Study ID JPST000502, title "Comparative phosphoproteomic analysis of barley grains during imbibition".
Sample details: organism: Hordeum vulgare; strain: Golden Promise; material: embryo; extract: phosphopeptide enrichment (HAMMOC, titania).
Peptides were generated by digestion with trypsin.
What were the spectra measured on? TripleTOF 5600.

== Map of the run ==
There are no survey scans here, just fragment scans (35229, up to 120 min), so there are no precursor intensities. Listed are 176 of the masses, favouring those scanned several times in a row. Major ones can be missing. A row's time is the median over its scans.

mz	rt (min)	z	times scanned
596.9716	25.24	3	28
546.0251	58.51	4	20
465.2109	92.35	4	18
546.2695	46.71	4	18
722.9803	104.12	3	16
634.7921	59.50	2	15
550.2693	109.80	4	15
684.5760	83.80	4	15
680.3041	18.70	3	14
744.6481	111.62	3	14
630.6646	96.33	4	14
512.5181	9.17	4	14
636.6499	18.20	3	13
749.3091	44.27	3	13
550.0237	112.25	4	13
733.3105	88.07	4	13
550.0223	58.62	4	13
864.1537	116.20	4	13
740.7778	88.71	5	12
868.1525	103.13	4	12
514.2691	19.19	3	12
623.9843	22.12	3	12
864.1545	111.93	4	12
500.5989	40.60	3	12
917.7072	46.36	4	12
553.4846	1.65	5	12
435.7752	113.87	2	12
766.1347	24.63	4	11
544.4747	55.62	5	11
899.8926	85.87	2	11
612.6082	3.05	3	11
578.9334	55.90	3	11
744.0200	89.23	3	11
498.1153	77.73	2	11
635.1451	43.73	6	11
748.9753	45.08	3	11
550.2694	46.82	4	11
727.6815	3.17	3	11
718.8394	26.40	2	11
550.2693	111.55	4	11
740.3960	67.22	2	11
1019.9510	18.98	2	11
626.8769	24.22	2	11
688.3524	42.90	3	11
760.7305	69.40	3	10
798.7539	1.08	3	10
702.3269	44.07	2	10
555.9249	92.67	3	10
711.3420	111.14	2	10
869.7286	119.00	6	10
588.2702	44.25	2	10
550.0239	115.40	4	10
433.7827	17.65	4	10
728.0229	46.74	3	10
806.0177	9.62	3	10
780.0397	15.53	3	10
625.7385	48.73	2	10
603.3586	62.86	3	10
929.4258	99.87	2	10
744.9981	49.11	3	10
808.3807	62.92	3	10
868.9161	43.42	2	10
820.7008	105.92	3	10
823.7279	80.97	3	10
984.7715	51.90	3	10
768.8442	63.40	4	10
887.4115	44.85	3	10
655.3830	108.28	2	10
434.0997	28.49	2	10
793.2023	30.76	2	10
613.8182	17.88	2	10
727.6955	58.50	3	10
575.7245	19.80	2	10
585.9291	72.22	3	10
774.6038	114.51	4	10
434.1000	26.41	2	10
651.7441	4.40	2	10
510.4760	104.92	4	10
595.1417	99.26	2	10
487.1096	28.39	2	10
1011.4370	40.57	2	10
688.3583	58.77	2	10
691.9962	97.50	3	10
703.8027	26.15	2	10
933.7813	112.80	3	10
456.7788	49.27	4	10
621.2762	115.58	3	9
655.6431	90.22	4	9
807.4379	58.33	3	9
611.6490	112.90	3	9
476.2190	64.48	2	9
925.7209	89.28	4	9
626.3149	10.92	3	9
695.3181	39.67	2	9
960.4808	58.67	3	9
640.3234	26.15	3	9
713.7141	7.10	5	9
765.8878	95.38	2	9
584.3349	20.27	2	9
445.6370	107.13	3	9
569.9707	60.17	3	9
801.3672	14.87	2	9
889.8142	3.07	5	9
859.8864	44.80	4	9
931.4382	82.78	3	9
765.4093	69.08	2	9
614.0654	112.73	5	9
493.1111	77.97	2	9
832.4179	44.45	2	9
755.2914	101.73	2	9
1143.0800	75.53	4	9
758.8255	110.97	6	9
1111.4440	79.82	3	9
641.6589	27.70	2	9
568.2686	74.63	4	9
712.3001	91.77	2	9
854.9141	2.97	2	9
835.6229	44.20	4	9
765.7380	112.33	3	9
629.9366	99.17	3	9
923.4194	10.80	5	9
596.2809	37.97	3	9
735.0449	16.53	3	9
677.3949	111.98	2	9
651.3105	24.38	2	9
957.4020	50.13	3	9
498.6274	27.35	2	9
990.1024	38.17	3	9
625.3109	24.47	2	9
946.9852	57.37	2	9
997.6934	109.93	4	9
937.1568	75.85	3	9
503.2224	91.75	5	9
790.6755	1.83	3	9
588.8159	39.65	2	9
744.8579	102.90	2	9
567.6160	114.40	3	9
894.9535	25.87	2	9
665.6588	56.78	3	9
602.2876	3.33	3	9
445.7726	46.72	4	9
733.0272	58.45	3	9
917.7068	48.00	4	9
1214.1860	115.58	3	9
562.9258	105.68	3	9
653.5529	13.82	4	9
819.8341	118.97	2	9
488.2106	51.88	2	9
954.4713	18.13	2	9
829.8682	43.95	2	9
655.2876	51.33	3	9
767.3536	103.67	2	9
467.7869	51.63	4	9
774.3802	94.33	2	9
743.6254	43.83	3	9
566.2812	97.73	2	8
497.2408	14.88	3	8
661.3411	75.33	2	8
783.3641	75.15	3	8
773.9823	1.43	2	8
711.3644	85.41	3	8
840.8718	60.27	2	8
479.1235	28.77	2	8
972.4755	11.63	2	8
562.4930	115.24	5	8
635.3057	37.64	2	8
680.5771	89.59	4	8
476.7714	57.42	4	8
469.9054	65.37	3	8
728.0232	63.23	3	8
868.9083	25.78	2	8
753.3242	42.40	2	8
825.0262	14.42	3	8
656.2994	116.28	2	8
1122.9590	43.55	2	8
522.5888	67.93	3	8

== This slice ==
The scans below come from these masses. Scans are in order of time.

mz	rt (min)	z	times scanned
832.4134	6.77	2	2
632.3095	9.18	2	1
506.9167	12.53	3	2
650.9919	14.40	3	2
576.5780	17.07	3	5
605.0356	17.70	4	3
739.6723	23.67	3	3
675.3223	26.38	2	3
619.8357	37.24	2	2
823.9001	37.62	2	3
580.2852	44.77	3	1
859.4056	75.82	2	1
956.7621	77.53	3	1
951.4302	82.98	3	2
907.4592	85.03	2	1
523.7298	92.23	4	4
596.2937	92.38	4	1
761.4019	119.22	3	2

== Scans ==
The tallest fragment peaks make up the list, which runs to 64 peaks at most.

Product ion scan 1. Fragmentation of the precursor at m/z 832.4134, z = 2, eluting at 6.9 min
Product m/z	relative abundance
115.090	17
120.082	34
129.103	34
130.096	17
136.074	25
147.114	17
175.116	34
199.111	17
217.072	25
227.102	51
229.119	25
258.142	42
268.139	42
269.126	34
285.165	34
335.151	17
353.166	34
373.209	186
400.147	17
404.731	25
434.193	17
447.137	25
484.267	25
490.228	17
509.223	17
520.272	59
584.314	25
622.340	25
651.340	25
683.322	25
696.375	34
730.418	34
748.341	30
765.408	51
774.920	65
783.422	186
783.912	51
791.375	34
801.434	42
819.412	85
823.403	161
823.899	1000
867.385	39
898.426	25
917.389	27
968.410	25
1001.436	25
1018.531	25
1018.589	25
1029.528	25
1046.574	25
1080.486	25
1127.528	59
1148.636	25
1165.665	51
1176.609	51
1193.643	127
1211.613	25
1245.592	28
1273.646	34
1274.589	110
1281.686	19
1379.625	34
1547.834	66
Candidates:
  QRPVSQS[Phospho]APLFPEK 0.95
What each peak is: 120.082 [F immonium]; 129.103 [y1-H2O]; 147.114 [y1]; 227.102 [PE internal]; 258.142 [y2-H2O]; 268.139 [b2-NH3]; 285.165 [b2]; 373.209 [y3]; 520.272 [y4]; 696.375 [b6]; 730.418 [y6]; 765.408 [b7-H3PO4]; 783.422 [p-H3PO4++]; 823.403 [p-H2O++]; 823.899 [p-NH3++]; 917.389 [b8-NH3]; 1046.574 [b10-H3PO4]; 1127.528 [b10-NH3]; 1193.643 [b11-H3PO4]; 1274.589 [b11-NH3]; 1281.686 [y12-H3PO4]

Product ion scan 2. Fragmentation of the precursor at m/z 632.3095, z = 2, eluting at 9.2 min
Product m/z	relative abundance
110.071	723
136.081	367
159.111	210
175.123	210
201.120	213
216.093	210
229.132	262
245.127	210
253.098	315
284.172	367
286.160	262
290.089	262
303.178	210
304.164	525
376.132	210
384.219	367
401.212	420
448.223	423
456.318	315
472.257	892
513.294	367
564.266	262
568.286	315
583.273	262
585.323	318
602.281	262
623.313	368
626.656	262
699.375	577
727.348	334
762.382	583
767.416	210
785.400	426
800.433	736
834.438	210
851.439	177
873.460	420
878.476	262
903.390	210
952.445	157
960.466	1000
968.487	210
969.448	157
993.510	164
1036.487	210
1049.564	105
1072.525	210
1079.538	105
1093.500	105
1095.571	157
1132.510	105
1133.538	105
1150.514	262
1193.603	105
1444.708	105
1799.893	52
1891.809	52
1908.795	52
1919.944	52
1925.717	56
Candidates:
  IW[Trp->Kynurenin]C[Carbamidomethyl]TNLAPER 0.90
What each peak is: 286.160 [b2-H2O]; 304.164 [b2]; 401.212 [y3]; 472.257 [y4]; 623.313 [p-H2O++]; 699.375 [y6]; 800.433 [y7]; 960.466 [b8]; 1132.510 [y9-H2O]; 1150.514 [y9]

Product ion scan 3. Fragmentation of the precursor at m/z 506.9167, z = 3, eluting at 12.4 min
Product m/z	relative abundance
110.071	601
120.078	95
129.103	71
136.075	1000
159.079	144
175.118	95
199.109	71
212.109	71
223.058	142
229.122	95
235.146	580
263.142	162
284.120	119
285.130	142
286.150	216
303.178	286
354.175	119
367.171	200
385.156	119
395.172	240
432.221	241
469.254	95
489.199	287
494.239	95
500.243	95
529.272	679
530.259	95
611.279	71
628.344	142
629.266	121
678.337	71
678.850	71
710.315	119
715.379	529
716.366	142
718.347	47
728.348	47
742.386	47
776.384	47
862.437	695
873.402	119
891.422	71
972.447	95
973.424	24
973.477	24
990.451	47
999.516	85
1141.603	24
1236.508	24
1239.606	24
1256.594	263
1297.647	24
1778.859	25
Candidates:
  YVDAAHFSVPEGAR 0.99
What each peak is: 110.071 [H immonium]; 120.078 [F immonium]; 136.075 [Y immonium]; 175.118 [y1]; 235.146 [a2]; 263.142 [b2]; 286.150 [y3-NH3]; 303.178 [y3]; 432.221 [y4]; 529.272 [y5]; 628.344 [y6]; 678.337 [y13++]; 715.379 [y7]; 862.437 [y8]; 873.402 [b8-H2O]; 972.447 [b9-H2O]; 990.451 [b9]; 999.516 [y9]; 1256.594 [y12]

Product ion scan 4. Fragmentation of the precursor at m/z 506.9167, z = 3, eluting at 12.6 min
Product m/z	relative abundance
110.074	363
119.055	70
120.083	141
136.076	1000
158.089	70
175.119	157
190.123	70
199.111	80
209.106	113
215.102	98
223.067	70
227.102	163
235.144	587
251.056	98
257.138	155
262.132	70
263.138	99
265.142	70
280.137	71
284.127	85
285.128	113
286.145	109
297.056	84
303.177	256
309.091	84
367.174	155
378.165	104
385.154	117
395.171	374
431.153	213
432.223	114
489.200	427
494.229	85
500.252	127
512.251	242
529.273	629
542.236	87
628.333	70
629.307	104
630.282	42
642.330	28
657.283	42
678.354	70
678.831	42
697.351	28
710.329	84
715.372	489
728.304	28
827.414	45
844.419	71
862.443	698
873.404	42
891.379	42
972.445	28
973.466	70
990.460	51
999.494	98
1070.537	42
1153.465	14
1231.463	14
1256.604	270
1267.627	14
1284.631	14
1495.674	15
Same precursor as scan 3 and at about the same time. The peaks in common include scan 3's y3, y4, y5, y6, y7, y8, y9 and y12.
Candidates:
  YVDAAHFSVPEGAR 0.99
What each peak is: 110.074 [H immonium]; 120.083 [F immonium]; 136.076 [Y immonium]; 175.119 [y1]; 215.102 [VD internal]; 227.102 [PE internal]; 235.144 [a2]; 263.138 [b2]; 265.142 [y5++]; 286.145 [y3-NH3]; 303.177 [y3]; 378.165 [b3]; 432.223 [y4]; 500.252 [y9++]; 512.251 [y5-NH3]; 529.273 [y5]; 628.333 [y6]; 697.351 [y7-H2O]; 715.372 [y7]; 844.419 [y8-H2O]; 862.443 [y8]; 873.404 [b8-H2O]; 972.445 [b9-H2O]; 990.460 [b9]; 999.494 [y9]; 1070.537 [y10]; 1256.604 [y12]

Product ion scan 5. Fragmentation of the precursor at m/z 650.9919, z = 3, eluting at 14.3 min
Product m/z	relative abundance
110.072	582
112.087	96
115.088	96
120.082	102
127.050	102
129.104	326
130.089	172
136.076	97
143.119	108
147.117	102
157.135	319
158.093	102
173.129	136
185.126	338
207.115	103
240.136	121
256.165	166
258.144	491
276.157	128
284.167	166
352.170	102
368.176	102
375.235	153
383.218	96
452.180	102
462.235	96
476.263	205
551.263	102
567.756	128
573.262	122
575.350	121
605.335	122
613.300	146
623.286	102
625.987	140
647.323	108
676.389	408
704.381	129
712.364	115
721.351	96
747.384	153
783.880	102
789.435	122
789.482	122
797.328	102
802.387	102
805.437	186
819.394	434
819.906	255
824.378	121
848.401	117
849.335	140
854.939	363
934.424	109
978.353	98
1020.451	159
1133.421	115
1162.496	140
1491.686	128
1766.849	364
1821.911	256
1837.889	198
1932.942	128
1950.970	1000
Candidates:
  IAAAC[Glutathione]RDGVLTVTVEK 0.80
What each peak is: 112.087 [R-NH3 immonium]; 129.104 [y1-H2O]; 157.135 [a2]; 185.126 [b2]; 256.165 [b3]; 258.144 [y2-H2O]; 276.157 [y2]; 476.263 [y4]; 575.350 [y5]; 613.300 [y15+++]; 676.389 [y6]; 789.482 [y7]; 848.401 [y13++]; 1162.496 [b9]; 1766.849 [y14]; 1837.889 [y15]; 1950.970 [p]

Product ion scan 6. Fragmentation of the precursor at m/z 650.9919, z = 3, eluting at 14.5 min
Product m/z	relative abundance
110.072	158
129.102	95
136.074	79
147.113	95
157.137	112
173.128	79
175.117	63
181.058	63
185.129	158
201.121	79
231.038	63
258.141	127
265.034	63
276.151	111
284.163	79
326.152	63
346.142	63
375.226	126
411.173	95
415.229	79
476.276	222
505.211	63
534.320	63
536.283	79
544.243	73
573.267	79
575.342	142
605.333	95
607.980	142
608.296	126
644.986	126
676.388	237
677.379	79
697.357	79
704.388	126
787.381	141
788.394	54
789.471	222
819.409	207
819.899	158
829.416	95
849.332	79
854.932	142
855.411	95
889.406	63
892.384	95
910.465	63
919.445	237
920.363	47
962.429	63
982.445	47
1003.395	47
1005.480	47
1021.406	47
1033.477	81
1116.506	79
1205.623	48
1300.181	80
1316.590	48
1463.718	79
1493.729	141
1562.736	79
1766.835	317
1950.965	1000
Candidates:
  IAAAC[Glutathione]RDGVLTVTVEK 0.80
What each peak is: 129.102 [y1-H2O]; 147.113 [y1]; 185.129 [b2]; 258.141 [y2-H2O]; 276.151 [y2]; 375.226 [y3]; 476.276 [y4]; 575.342 [y5]; 644.986 [p-H2O+++]; 676.388 [y6]; 789.471 [y7]; 829.416 [b14-H2O++]; 919.445 [y15++]; 1766.835 [y14]; 1950.965 [p]

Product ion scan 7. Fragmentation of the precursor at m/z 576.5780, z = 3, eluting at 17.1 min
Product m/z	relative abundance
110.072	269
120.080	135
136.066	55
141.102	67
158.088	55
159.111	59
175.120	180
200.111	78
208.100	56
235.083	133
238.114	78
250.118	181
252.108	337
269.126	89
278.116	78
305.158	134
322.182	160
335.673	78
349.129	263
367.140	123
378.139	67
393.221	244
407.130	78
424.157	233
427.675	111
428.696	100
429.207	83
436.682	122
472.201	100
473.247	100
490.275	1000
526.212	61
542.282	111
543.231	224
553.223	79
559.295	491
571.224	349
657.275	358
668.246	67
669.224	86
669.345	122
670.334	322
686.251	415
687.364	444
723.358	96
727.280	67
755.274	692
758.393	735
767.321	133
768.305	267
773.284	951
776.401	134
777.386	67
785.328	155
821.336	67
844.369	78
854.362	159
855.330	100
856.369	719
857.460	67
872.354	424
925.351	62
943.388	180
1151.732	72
Candidates:
  HNDGFDSVAQS[Phospho]PAFR 0.99
What each peak is: 110.072 [H immonium]; 120.080 [F immonium]; 175.120 [y1]; 235.083 [b2-NH3]; 252.108 [b2]; 305.158 [y2-NH3]; 322.182 [y2]; 349.129 [b3-H2O]; 367.140 [b3]; 378.139 [b7-H2O++]; 393.221 [y3]; 407.130 [b4-NH3]; 424.157 [b4]; 427.675 [b8-H2O++]; 436.682 [b8++]; 472.201 [b9++]; 473.247 [y4-NH3]; 490.275 [y4]; 543.231 [a5]; 553.223 [b5-H2O]; 559.295 [y5-H3PO4]; 571.224 [b5]; 657.275 [y5]; 668.246 [b12++]; 669.224 [b6-NH3]; 686.251 [b6]; 687.364 [y6-H3PO4]; 755.274 [b7-H2O]; 758.393 [y7-H3PO4]; 767.321 [y6-H2O]; 768.305 [y6-NH3]; 773.284 [b7]; 785.328 [y6]; 855.330 [b8-NH3]; 856.369 [y7]; 857.460 [y8-H3PO4]; 872.354 [b8]; 943.388 [b9]

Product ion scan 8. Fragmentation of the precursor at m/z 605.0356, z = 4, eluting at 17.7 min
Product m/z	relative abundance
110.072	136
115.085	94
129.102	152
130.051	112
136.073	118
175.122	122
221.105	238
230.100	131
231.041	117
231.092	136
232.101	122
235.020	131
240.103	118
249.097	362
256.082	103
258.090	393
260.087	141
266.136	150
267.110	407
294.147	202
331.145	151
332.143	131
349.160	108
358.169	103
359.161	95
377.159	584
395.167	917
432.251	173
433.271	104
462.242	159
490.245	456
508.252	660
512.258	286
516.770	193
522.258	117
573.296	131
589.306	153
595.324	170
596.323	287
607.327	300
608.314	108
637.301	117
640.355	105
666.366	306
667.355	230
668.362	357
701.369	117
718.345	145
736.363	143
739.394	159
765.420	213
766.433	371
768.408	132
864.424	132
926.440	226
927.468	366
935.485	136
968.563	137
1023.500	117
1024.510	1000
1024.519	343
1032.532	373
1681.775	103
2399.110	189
Candidates:
  EHQIVEQLC[Glutathione]PGLKDEVM[Oxidation]K 0.85
What each peak is: 110.072 [H immonium]; 129.102 [y1-H2O]; 249.097 [b2-H2O]; 267.110 [b2]; 294.147 [y2]; 377.159 [b3-H2O]; 395.167 [b3]; 490.245 [b4-H2O]; 508.252 [b4]; 516.770 [y9++]; 522.258 [y4]; 589.306 [b5-H2O]; 607.327 [b5]; 637.301 [y14+++]; 718.345 [b6-H2O]; 736.363 [b6]; 864.424 [b7]; 935.485 [y8]; 1032.532 [y9]; 1681.775 [y12]

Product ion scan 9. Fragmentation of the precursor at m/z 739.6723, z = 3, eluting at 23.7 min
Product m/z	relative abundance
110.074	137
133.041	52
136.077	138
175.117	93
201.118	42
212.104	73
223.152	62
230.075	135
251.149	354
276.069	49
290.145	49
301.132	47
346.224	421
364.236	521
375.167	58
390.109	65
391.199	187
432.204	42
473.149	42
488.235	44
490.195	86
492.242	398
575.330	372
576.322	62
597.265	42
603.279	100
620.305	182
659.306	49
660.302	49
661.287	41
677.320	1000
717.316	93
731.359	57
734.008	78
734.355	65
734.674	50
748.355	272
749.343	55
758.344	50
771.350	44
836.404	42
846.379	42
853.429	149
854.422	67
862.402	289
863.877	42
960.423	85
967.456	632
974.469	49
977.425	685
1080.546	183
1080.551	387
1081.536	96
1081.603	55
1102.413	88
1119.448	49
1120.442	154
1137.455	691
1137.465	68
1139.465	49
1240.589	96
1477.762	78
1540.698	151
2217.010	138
Candidates:
  HLLPNYDNLC[Carbamidomethyl]DNAGQTTDR 0.99
What each peak is: 110.074 [H immonium]; 133.041 [C(cam) immonium]; 136.077 [Y immonium]; 175.117 [y1]; 212.104 [PN internal]; 223.152 [a2]; 230.075 [DN internal]; 251.149 [b2]; 290.145 [y2]; 346.224 [b3-H2O]; 364.236 [b3]; 375.167 [PNY internal]; 390.109 [C[Carbamidomethyl]DN internal]; 391.199 [y3]; 490.195 [PNYD internal]; 492.242 [y4]; 575.330 [b5]; 603.279 [y5-NH3]; 620.305 [y5]; 659.306 [y6-H2O]; 660.302 [y6-NH3]; 677.320 [y6]; 717.316 [PNYDNL internal]; 734.008 [p-NH3+++]; 748.355 [y7]; 836.404 [b7-NH3]; 853.429 [b7]; 862.402 [y8]; 967.456 [b8]; 977.425 [y9]; 1080.546 [b9]; 1119.448 [y10-H2O]; 1120.442 [y10-NH3]; 1137.455 [y10]; 1240.589 [b10]; 1540.698 [b13]; 2217.010 [p]

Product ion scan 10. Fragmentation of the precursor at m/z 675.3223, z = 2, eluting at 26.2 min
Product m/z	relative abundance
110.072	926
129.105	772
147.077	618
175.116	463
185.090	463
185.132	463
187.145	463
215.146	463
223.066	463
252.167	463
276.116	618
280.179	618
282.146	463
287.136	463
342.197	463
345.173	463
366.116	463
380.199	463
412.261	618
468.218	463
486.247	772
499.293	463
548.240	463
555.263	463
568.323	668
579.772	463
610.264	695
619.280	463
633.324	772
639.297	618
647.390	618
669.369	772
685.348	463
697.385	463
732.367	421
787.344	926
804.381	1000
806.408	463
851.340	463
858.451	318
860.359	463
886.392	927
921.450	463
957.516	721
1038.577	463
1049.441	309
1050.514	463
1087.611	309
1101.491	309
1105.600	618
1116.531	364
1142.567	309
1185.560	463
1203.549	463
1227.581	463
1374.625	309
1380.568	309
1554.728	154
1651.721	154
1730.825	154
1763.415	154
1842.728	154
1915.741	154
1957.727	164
Candidates:
  LAVQSPTS[Phospho]PLEQ 0.95
What each peak is: 147.077 [y1]; 276.116 [y2]; 412.261 [b4]; 486.247 [y4]; 499.293 [b5]; 555.263 [y5-H3PO4]; 697.385 [b7]; 851.340 [y7]; 1105.600 [b11-H3PO4]; 1185.560 [b11-H2O]; 1203.549 [b11]

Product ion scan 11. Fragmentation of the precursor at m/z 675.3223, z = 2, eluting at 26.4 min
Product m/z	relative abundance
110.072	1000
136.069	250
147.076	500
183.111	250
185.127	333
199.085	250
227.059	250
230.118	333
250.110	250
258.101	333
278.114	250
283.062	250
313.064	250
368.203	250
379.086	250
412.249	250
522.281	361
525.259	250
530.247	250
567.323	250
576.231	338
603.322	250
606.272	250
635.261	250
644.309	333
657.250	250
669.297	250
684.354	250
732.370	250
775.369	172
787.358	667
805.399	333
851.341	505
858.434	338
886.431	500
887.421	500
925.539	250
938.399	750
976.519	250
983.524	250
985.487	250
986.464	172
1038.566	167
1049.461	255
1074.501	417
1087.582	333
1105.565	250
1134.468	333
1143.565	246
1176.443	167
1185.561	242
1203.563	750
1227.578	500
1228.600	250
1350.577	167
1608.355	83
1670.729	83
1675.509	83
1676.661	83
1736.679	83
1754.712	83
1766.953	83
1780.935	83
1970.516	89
The same precursor as scan 10 and at about the same time. Shared peaks include scan 10's b11, y1 and y7.
Candidates:
  LAVQSPTS[Phospho]PLEQ 0.80
  LAVQSPT[Phospho]SPLEQ 0.05
These differ only in where the modification sits.
What each peak is (best match): 147.076 [y1]; 185.127 [b2]; 412.249 [b4]; 851.341 [y7]; 938.399 [y8]; 1074.501 [b10]; 1105.565 [b11-H3PO4]; 1185.561 [b11-H2O]; 1203.563 [b11]

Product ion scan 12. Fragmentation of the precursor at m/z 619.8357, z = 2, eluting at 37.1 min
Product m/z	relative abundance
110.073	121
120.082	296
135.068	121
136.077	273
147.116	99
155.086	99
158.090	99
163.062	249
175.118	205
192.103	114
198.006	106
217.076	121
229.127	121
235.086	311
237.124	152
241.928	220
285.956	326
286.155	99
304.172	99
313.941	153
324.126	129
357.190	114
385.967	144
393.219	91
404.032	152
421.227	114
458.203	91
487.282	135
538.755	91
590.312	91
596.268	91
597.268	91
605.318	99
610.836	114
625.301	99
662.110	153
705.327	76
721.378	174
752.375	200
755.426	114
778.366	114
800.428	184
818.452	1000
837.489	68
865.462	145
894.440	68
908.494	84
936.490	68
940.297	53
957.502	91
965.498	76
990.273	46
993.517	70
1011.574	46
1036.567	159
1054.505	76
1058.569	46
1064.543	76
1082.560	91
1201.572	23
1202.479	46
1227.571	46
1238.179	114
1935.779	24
Candidates:
  YTRPSFLAGAR 0.99
What each peak is: 120.082 [F immonium]; 136.077 [Y immonium]; 158.090 [y1-NH3]; 175.118 [y1]; 229.127 [y2-NH3]; 237.124 [a2]; 286.155 [y3-NH3]; 357.190 [y4-NH3]; 393.219 [a3]; 421.227 [b3]; 610.836 [p-H2O++]; 752.375 [b6]; 800.428 [y8-H2O]; 818.452 [y8]; 865.462 [b7]; 908.494 [a8]; 936.490 [b8]; 993.517 [b9]; 1058.569 [y10-NH3]; 1064.543 [b10]

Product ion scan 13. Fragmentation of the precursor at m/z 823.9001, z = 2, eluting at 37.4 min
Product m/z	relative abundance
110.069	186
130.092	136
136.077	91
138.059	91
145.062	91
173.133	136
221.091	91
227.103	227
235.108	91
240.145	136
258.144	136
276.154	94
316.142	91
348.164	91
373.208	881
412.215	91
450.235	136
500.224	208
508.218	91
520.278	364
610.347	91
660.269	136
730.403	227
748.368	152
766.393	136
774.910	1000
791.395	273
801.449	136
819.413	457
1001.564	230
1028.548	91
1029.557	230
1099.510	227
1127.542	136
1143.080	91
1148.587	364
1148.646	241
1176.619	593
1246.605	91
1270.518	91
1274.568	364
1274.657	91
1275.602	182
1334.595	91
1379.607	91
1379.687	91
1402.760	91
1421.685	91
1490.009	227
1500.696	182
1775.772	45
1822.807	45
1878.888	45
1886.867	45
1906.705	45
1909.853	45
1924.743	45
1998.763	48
Against scan 1, the neutral mass is about 17.03 Da lighter. The peaks in common include scan 1's y3, y4 and y6.
Candidates:
  [Gln->pyro-Glu]-QRPVSQS[Phospho]APLFPEK 0.50
  [Gln->pyro-Glu]-QRPVS[Phospho]QSAPLFPEK 0.50
These differ only in where the modification sits.
What each peak is (best match): 227.103 [PE internal]; 240.145 [a2]; 258.144 [y2-H2O]; 276.154 [y2]; 348.164 [b3-NH3]; 373.208 [y3]; 520.278 [y4]; 730.403 [y6]; 748.368 [b7-H3PO4]; 774.910 [p-H3PO4++]; 801.449 [y7]; 819.413 [b8-H3PO4]; 1029.557 [b10-H3PO4]; 1127.542 [b10]; 1176.619 [b11-H3PO4]; 1246.605 [a11]; 1274.568 [b11]; 1379.687 [y12]; 1500.696 [b13]

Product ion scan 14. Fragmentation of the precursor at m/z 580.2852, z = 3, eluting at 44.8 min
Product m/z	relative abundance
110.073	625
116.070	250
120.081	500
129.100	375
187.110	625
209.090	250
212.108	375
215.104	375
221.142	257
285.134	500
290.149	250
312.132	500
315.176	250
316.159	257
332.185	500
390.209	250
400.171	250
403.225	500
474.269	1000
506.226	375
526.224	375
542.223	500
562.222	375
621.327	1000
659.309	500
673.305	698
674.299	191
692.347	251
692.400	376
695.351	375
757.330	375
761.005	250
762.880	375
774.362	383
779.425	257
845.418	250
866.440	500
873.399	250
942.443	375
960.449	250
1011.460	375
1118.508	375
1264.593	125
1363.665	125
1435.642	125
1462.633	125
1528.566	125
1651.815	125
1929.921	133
Candidates:
  DVSSHFTVSSAFAAANK 0.99
What each peak is: 110.073 [H immonium]; 120.081 [F immonium]; 187.110 [a2]; 215.104 [b2]; 285.134 [HF internal]; 290.149 [AFA internal]; 312.132 [SSH internal]; 390.209 [y8++]; 403.225 [y4]; 474.269 [y5]; 526.224 [b5]; 621.327 [y6]; 673.305 [b6]; 762.880 [y15++]; 845.418 [a8]; 866.440 [y9]; 873.399 [b8]; 942.443 [b9-H2O]; 960.449 [b9]; 1118.508 [b11]

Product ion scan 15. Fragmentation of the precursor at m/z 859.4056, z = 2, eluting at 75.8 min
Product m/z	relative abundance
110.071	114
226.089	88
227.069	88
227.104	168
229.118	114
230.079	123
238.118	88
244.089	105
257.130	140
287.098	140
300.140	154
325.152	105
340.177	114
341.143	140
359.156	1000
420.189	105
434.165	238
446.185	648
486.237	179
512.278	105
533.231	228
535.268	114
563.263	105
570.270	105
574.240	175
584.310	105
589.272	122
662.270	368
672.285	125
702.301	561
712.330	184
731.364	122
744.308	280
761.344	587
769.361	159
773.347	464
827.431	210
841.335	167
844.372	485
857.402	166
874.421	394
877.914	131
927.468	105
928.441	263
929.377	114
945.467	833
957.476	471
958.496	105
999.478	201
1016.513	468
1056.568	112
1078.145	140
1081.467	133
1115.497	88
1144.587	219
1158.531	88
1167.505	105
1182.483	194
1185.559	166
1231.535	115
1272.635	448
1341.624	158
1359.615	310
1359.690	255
Candidates:
  NDGFVEVLAAQQSPEN 0.99
What each peak is: 227.104 [PE internal]; 229.118 [VE internal]; 230.079 [b2]; 244.089 [y2-H2O]; 287.098 [b3]; 341.143 [y3-H2O]; 359.156 [y3]; 434.165 [b4]; 446.185 [y4]; 533.231 [b5]; 574.240 [y5]; 662.270 [b6]; 702.301 [y6]; 744.308 [b7-NH3]; 761.344 [b7]; 773.347 [y7]; 844.372 [y8]; 857.402 [b8-NH3]; 874.421 [b8]; 927.468 [b9-H2O]; 928.441 [b9-NH3]; 945.467 [b9]; 957.476 [y9]; 999.478 [b10-NH3]; 1016.513 [b10]; 1185.559 [y11]; 1272.635 [b12]; 1341.624 [b13-H2O]

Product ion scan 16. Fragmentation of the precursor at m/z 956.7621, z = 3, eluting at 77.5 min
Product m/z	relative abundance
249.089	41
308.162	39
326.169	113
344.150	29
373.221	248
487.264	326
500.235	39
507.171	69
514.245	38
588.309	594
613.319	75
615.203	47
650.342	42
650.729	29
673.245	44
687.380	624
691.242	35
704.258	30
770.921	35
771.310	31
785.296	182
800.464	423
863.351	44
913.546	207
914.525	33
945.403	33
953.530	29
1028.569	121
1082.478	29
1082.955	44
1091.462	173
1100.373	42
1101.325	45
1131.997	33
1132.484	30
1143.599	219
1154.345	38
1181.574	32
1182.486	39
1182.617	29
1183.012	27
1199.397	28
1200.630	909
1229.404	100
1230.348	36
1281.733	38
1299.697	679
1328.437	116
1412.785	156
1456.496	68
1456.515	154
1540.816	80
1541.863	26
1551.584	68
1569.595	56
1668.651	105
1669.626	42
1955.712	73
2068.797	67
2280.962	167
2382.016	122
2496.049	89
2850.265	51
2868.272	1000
Candidates:
  M[Oxidation]TEEC[Glutathione]GEQVQIVGDDLLVTNPTR 0.85
What each peak is: 249.089 [b2]; 373.221 [y3]; 487.264 [y4]; 507.171 [b4]; 588.309 [y5]; 650.342 [y12++]; 687.380 [y6]; 770.921 [y14++]; 800.464 [y7]; 913.546 [y8]; 1028.569 [y9]; 1101.325 [b7]; 1143.599 [y10]; 1181.574 [y19++]; 1182.617 [y11-H2O]; 1200.630 [y11]; 1299.697 [y12]; 1328.437 [b9]; 1412.785 [y13]; 1456.496 [b10]; 1540.816 [y14]; 1551.584 [b11-H2O]; 1569.595 [b11]; 1668.651 [b12]; 1955.712 [b15]; 2068.797 [b16]; 2280.962 [b18]; 2382.016 [b19]; 2496.049 [b20]; 2868.272 [p]

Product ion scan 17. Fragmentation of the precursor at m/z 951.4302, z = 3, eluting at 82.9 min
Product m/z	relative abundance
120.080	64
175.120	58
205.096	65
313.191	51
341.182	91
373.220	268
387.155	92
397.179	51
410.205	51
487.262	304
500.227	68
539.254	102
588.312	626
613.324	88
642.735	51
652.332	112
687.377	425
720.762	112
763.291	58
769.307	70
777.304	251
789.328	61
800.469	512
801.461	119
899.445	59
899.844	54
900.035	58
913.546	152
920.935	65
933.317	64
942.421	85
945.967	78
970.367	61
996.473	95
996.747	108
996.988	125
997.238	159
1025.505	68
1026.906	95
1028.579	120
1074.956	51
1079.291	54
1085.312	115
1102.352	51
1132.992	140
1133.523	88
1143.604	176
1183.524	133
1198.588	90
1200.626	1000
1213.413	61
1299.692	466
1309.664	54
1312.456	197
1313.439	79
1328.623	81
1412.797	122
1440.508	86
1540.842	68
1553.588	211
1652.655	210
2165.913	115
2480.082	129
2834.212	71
Against scan 16, the neutral mass is about 16.00 Da lighter. Shared peaks include scan 16's y7, y8, y9, y10, y11, y12, y13 and y14. Moved by the same mass: scan 16's b7 to 1085.312, b9 to 1312.456, b10 to 1440.508, b11 to 1553.588, b12 to 1652.655.
Candidates:
  MTEEC[Glutathione]GEQVQIVGDDLLVTNPTR 0.75
What each peak is: 175.120 [y1]; 373.220 [y3]; 387.155 [VGDD internal]; 487.262 [y4]; 588.312 [y5]; 687.377 [y6]; 800.469 [y7]; 913.546 [y8]; 1028.579 [y9]; 1085.312 [b7]; 1143.604 [y10]; 1200.626 [y11]; 1299.692 [y12]; 1312.456 [b9]; 1412.797 [y13]; 1440.508 [b10]; 1540.842 [y14]; 1553.588 [b11]; 1652.655 [b12]; 2165.913 [b17]; 2480.082 [b20]

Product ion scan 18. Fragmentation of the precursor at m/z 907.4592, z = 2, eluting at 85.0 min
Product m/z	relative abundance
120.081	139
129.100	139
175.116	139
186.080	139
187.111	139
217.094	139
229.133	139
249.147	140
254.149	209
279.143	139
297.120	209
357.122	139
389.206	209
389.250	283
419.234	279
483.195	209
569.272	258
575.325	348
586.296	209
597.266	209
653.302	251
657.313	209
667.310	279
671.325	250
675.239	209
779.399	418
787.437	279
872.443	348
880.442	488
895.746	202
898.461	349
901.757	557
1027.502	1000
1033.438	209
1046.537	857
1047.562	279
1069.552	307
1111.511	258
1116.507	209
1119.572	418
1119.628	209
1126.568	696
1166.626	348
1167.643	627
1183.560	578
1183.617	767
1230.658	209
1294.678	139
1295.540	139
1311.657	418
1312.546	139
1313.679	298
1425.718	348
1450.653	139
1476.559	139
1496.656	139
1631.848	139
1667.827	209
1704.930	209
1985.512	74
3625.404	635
Candidates:
  ALGFNQGVFTSDM[Oxidation]ALVK 0.99
What each peak is: 120.081 [F immonium]; 671.325 [b7-NH3]; 779.399 [y7]; 880.442 [y8]; 898.461 [p-H2O++]; 1027.502 [y9]; 1126.568 [y10]; 1183.617 [y11]; 1311.657 [y12]; 1425.718 [y13]; 1667.827 [b16]

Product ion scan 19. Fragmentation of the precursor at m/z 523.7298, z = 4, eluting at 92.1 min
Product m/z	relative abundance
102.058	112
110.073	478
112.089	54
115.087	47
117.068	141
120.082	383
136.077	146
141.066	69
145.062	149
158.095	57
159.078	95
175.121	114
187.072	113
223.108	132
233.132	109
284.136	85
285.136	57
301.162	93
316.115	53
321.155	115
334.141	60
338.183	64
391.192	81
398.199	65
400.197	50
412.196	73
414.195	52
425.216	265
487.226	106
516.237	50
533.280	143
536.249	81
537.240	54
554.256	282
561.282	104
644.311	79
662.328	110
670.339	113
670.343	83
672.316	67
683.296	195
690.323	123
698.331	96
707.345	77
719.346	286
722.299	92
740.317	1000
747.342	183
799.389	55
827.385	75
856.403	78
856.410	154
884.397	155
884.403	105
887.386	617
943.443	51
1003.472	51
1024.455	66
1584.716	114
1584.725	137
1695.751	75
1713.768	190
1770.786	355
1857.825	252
Candidates: none found

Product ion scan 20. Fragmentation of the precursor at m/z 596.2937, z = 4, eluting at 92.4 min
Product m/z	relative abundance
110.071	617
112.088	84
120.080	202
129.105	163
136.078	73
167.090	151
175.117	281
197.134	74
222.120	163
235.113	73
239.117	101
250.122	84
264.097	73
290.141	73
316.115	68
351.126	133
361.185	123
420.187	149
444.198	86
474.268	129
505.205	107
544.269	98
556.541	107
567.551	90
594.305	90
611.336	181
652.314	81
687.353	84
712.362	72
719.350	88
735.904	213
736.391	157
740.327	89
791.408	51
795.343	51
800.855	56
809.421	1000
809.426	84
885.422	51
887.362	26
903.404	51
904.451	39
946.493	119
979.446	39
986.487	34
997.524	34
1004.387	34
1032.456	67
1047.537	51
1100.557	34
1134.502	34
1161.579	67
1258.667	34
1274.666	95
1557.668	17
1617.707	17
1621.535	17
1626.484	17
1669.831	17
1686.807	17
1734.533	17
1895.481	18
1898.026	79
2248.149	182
Candidates:
  ESTS[Phospho]PTTKPVLNTHPTHLADR 0.65
  ES[Phospho]TSPTTKPVLNTHPTHLADR 0.15
  EST[Phospho]SPTTKPVLNTHPTHLADR 0.10
These differ only in where the modification sits.
What each peak is (best match): 110.071 [H immonium]; 112.088 [R-NH3 immonium]; 175.117 [y1]; 290.141 [y2]; 361.185 [y3]; 474.268 [y4]; 594.305 [y5-NH3]; 611.336 [y5]; 712.362 [y6]; 735.904 [y13++]; 791.408 [y7-H2O]; 809.426 [y7]; 946.493 [y8]; 1047.537 [y9]; 1161.579 [y10]; 1274.666 [y11]; 1898.026 [y17]

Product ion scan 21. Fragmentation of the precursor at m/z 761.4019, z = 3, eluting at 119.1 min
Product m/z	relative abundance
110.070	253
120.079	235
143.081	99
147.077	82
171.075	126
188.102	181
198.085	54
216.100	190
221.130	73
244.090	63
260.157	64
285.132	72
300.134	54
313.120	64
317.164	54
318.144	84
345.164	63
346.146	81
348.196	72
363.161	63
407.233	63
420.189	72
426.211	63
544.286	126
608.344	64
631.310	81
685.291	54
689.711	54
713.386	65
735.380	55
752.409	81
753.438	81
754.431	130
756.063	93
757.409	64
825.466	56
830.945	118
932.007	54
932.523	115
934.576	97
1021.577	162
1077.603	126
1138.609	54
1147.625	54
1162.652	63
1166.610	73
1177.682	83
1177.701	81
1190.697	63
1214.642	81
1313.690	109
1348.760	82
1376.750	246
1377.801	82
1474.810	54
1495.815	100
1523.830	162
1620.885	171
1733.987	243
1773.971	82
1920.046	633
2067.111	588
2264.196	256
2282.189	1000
Candidates:
  NTFGELDQSIRPVAPLHFLQ 0.99
What each peak is: 110.070 [H immonium]; 120.079 [F immonium]; 147.077 [y1]; 188.102 [a2]; 198.085 [b2-H2O]; 216.100 [b2]; 260.157 [y2]; 346.146 [b3-NH3]; 363.161 [b3]; 407.233 [y3]; 420.189 [b4]; 544.286 [y4]; 631.310 [b11++]; 753.438 [y13++]; 754.431 [y6]; 825.466 [y7]; 932.007 [y16++]; 1021.577 [y9]; 1177.682 [y10]; 1377.801 [y12]; 1620.885 [y14]; 1733.987 [y15]; 1920.046 [y17]; 2067.111 [y18]; 2282.189 [p]

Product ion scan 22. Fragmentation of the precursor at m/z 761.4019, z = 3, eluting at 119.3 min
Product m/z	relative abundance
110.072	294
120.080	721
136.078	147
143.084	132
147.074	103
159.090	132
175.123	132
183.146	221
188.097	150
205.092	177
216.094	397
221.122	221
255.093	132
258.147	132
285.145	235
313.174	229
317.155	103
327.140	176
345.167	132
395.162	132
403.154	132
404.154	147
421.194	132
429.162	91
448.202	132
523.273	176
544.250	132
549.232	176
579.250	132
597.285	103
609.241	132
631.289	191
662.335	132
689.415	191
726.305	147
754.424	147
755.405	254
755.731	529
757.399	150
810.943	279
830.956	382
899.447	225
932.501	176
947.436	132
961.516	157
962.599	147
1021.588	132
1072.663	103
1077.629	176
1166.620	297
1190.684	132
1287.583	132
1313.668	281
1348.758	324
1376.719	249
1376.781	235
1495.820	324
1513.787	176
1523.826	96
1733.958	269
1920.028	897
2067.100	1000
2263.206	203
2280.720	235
Same precursor as scan 21 and at about the same time. Recurring here: scan 21's b2, y1, y6, y9, y15, y17 and y18.
Candidates:
  NTFGELDQSIRPVAPLHFLQ 0.50
What each peak is: 110.072 [H immonium]; 120.080 [F immonium]; 147.074 [y1]; 216.094 [b2]; 403.154 [b4-NH3]; 549.232 [b5]; 689.415 [y12++]; 754.424 [y6]; 755.405 [p-H2O+++]; 755.731 [p-NH3+++]; 810.943 [y14++]; 1021.588 [y9]; 1733.958 [y15]; 1920.028 [y17]; 2067.100 [y18]

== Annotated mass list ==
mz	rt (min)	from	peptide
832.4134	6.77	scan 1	QRPVSQS[Phospho]APLFPEK
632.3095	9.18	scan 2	IW[Trp->Kynurenin]C[Carbamidomethyl]TNLAPER
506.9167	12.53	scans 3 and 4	YVDAAHFSVPEGAR
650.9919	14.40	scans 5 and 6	IAAAC[Glutathione]RDGVLTVTVEK (uncertain)
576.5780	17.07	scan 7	HNDGFDSVAQS[Phospho]PAFR
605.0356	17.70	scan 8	EHQIVEQLC[Glutathione]PGLKDEVM[Oxidation]K
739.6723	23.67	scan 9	HLLPNYDNLC[Carbamidomethyl]DNAGQTTDR
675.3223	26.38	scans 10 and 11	LAVQSPTS[Phospho]PLEQ
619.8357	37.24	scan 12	YTRPSFLAGAR
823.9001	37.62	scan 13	[Gln->pyro-Glu]-QRPVSQS[Phospho]APLFPEK (site uncertain)
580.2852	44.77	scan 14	DVSSHFTVSSAFAAANK
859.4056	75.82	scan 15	NDGFVEVLAAQQSPEN
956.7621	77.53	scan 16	M[Oxidation]TEEC[Glutathione]GEQVQIVGDDLLVTNPTR
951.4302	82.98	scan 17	MTEEC[Glutathione]GEQVQIVGDDLLVTNPTR (uncertain)
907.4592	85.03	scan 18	ALGFNQGVFTSDM[Oxidation]ALVK
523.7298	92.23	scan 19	no label
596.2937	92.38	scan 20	ESTS[Phospho]PTTKPVLNTHPTHLADR (site uncertain)
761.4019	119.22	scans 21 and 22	NTFGELDQSIRPVAPLHFLQ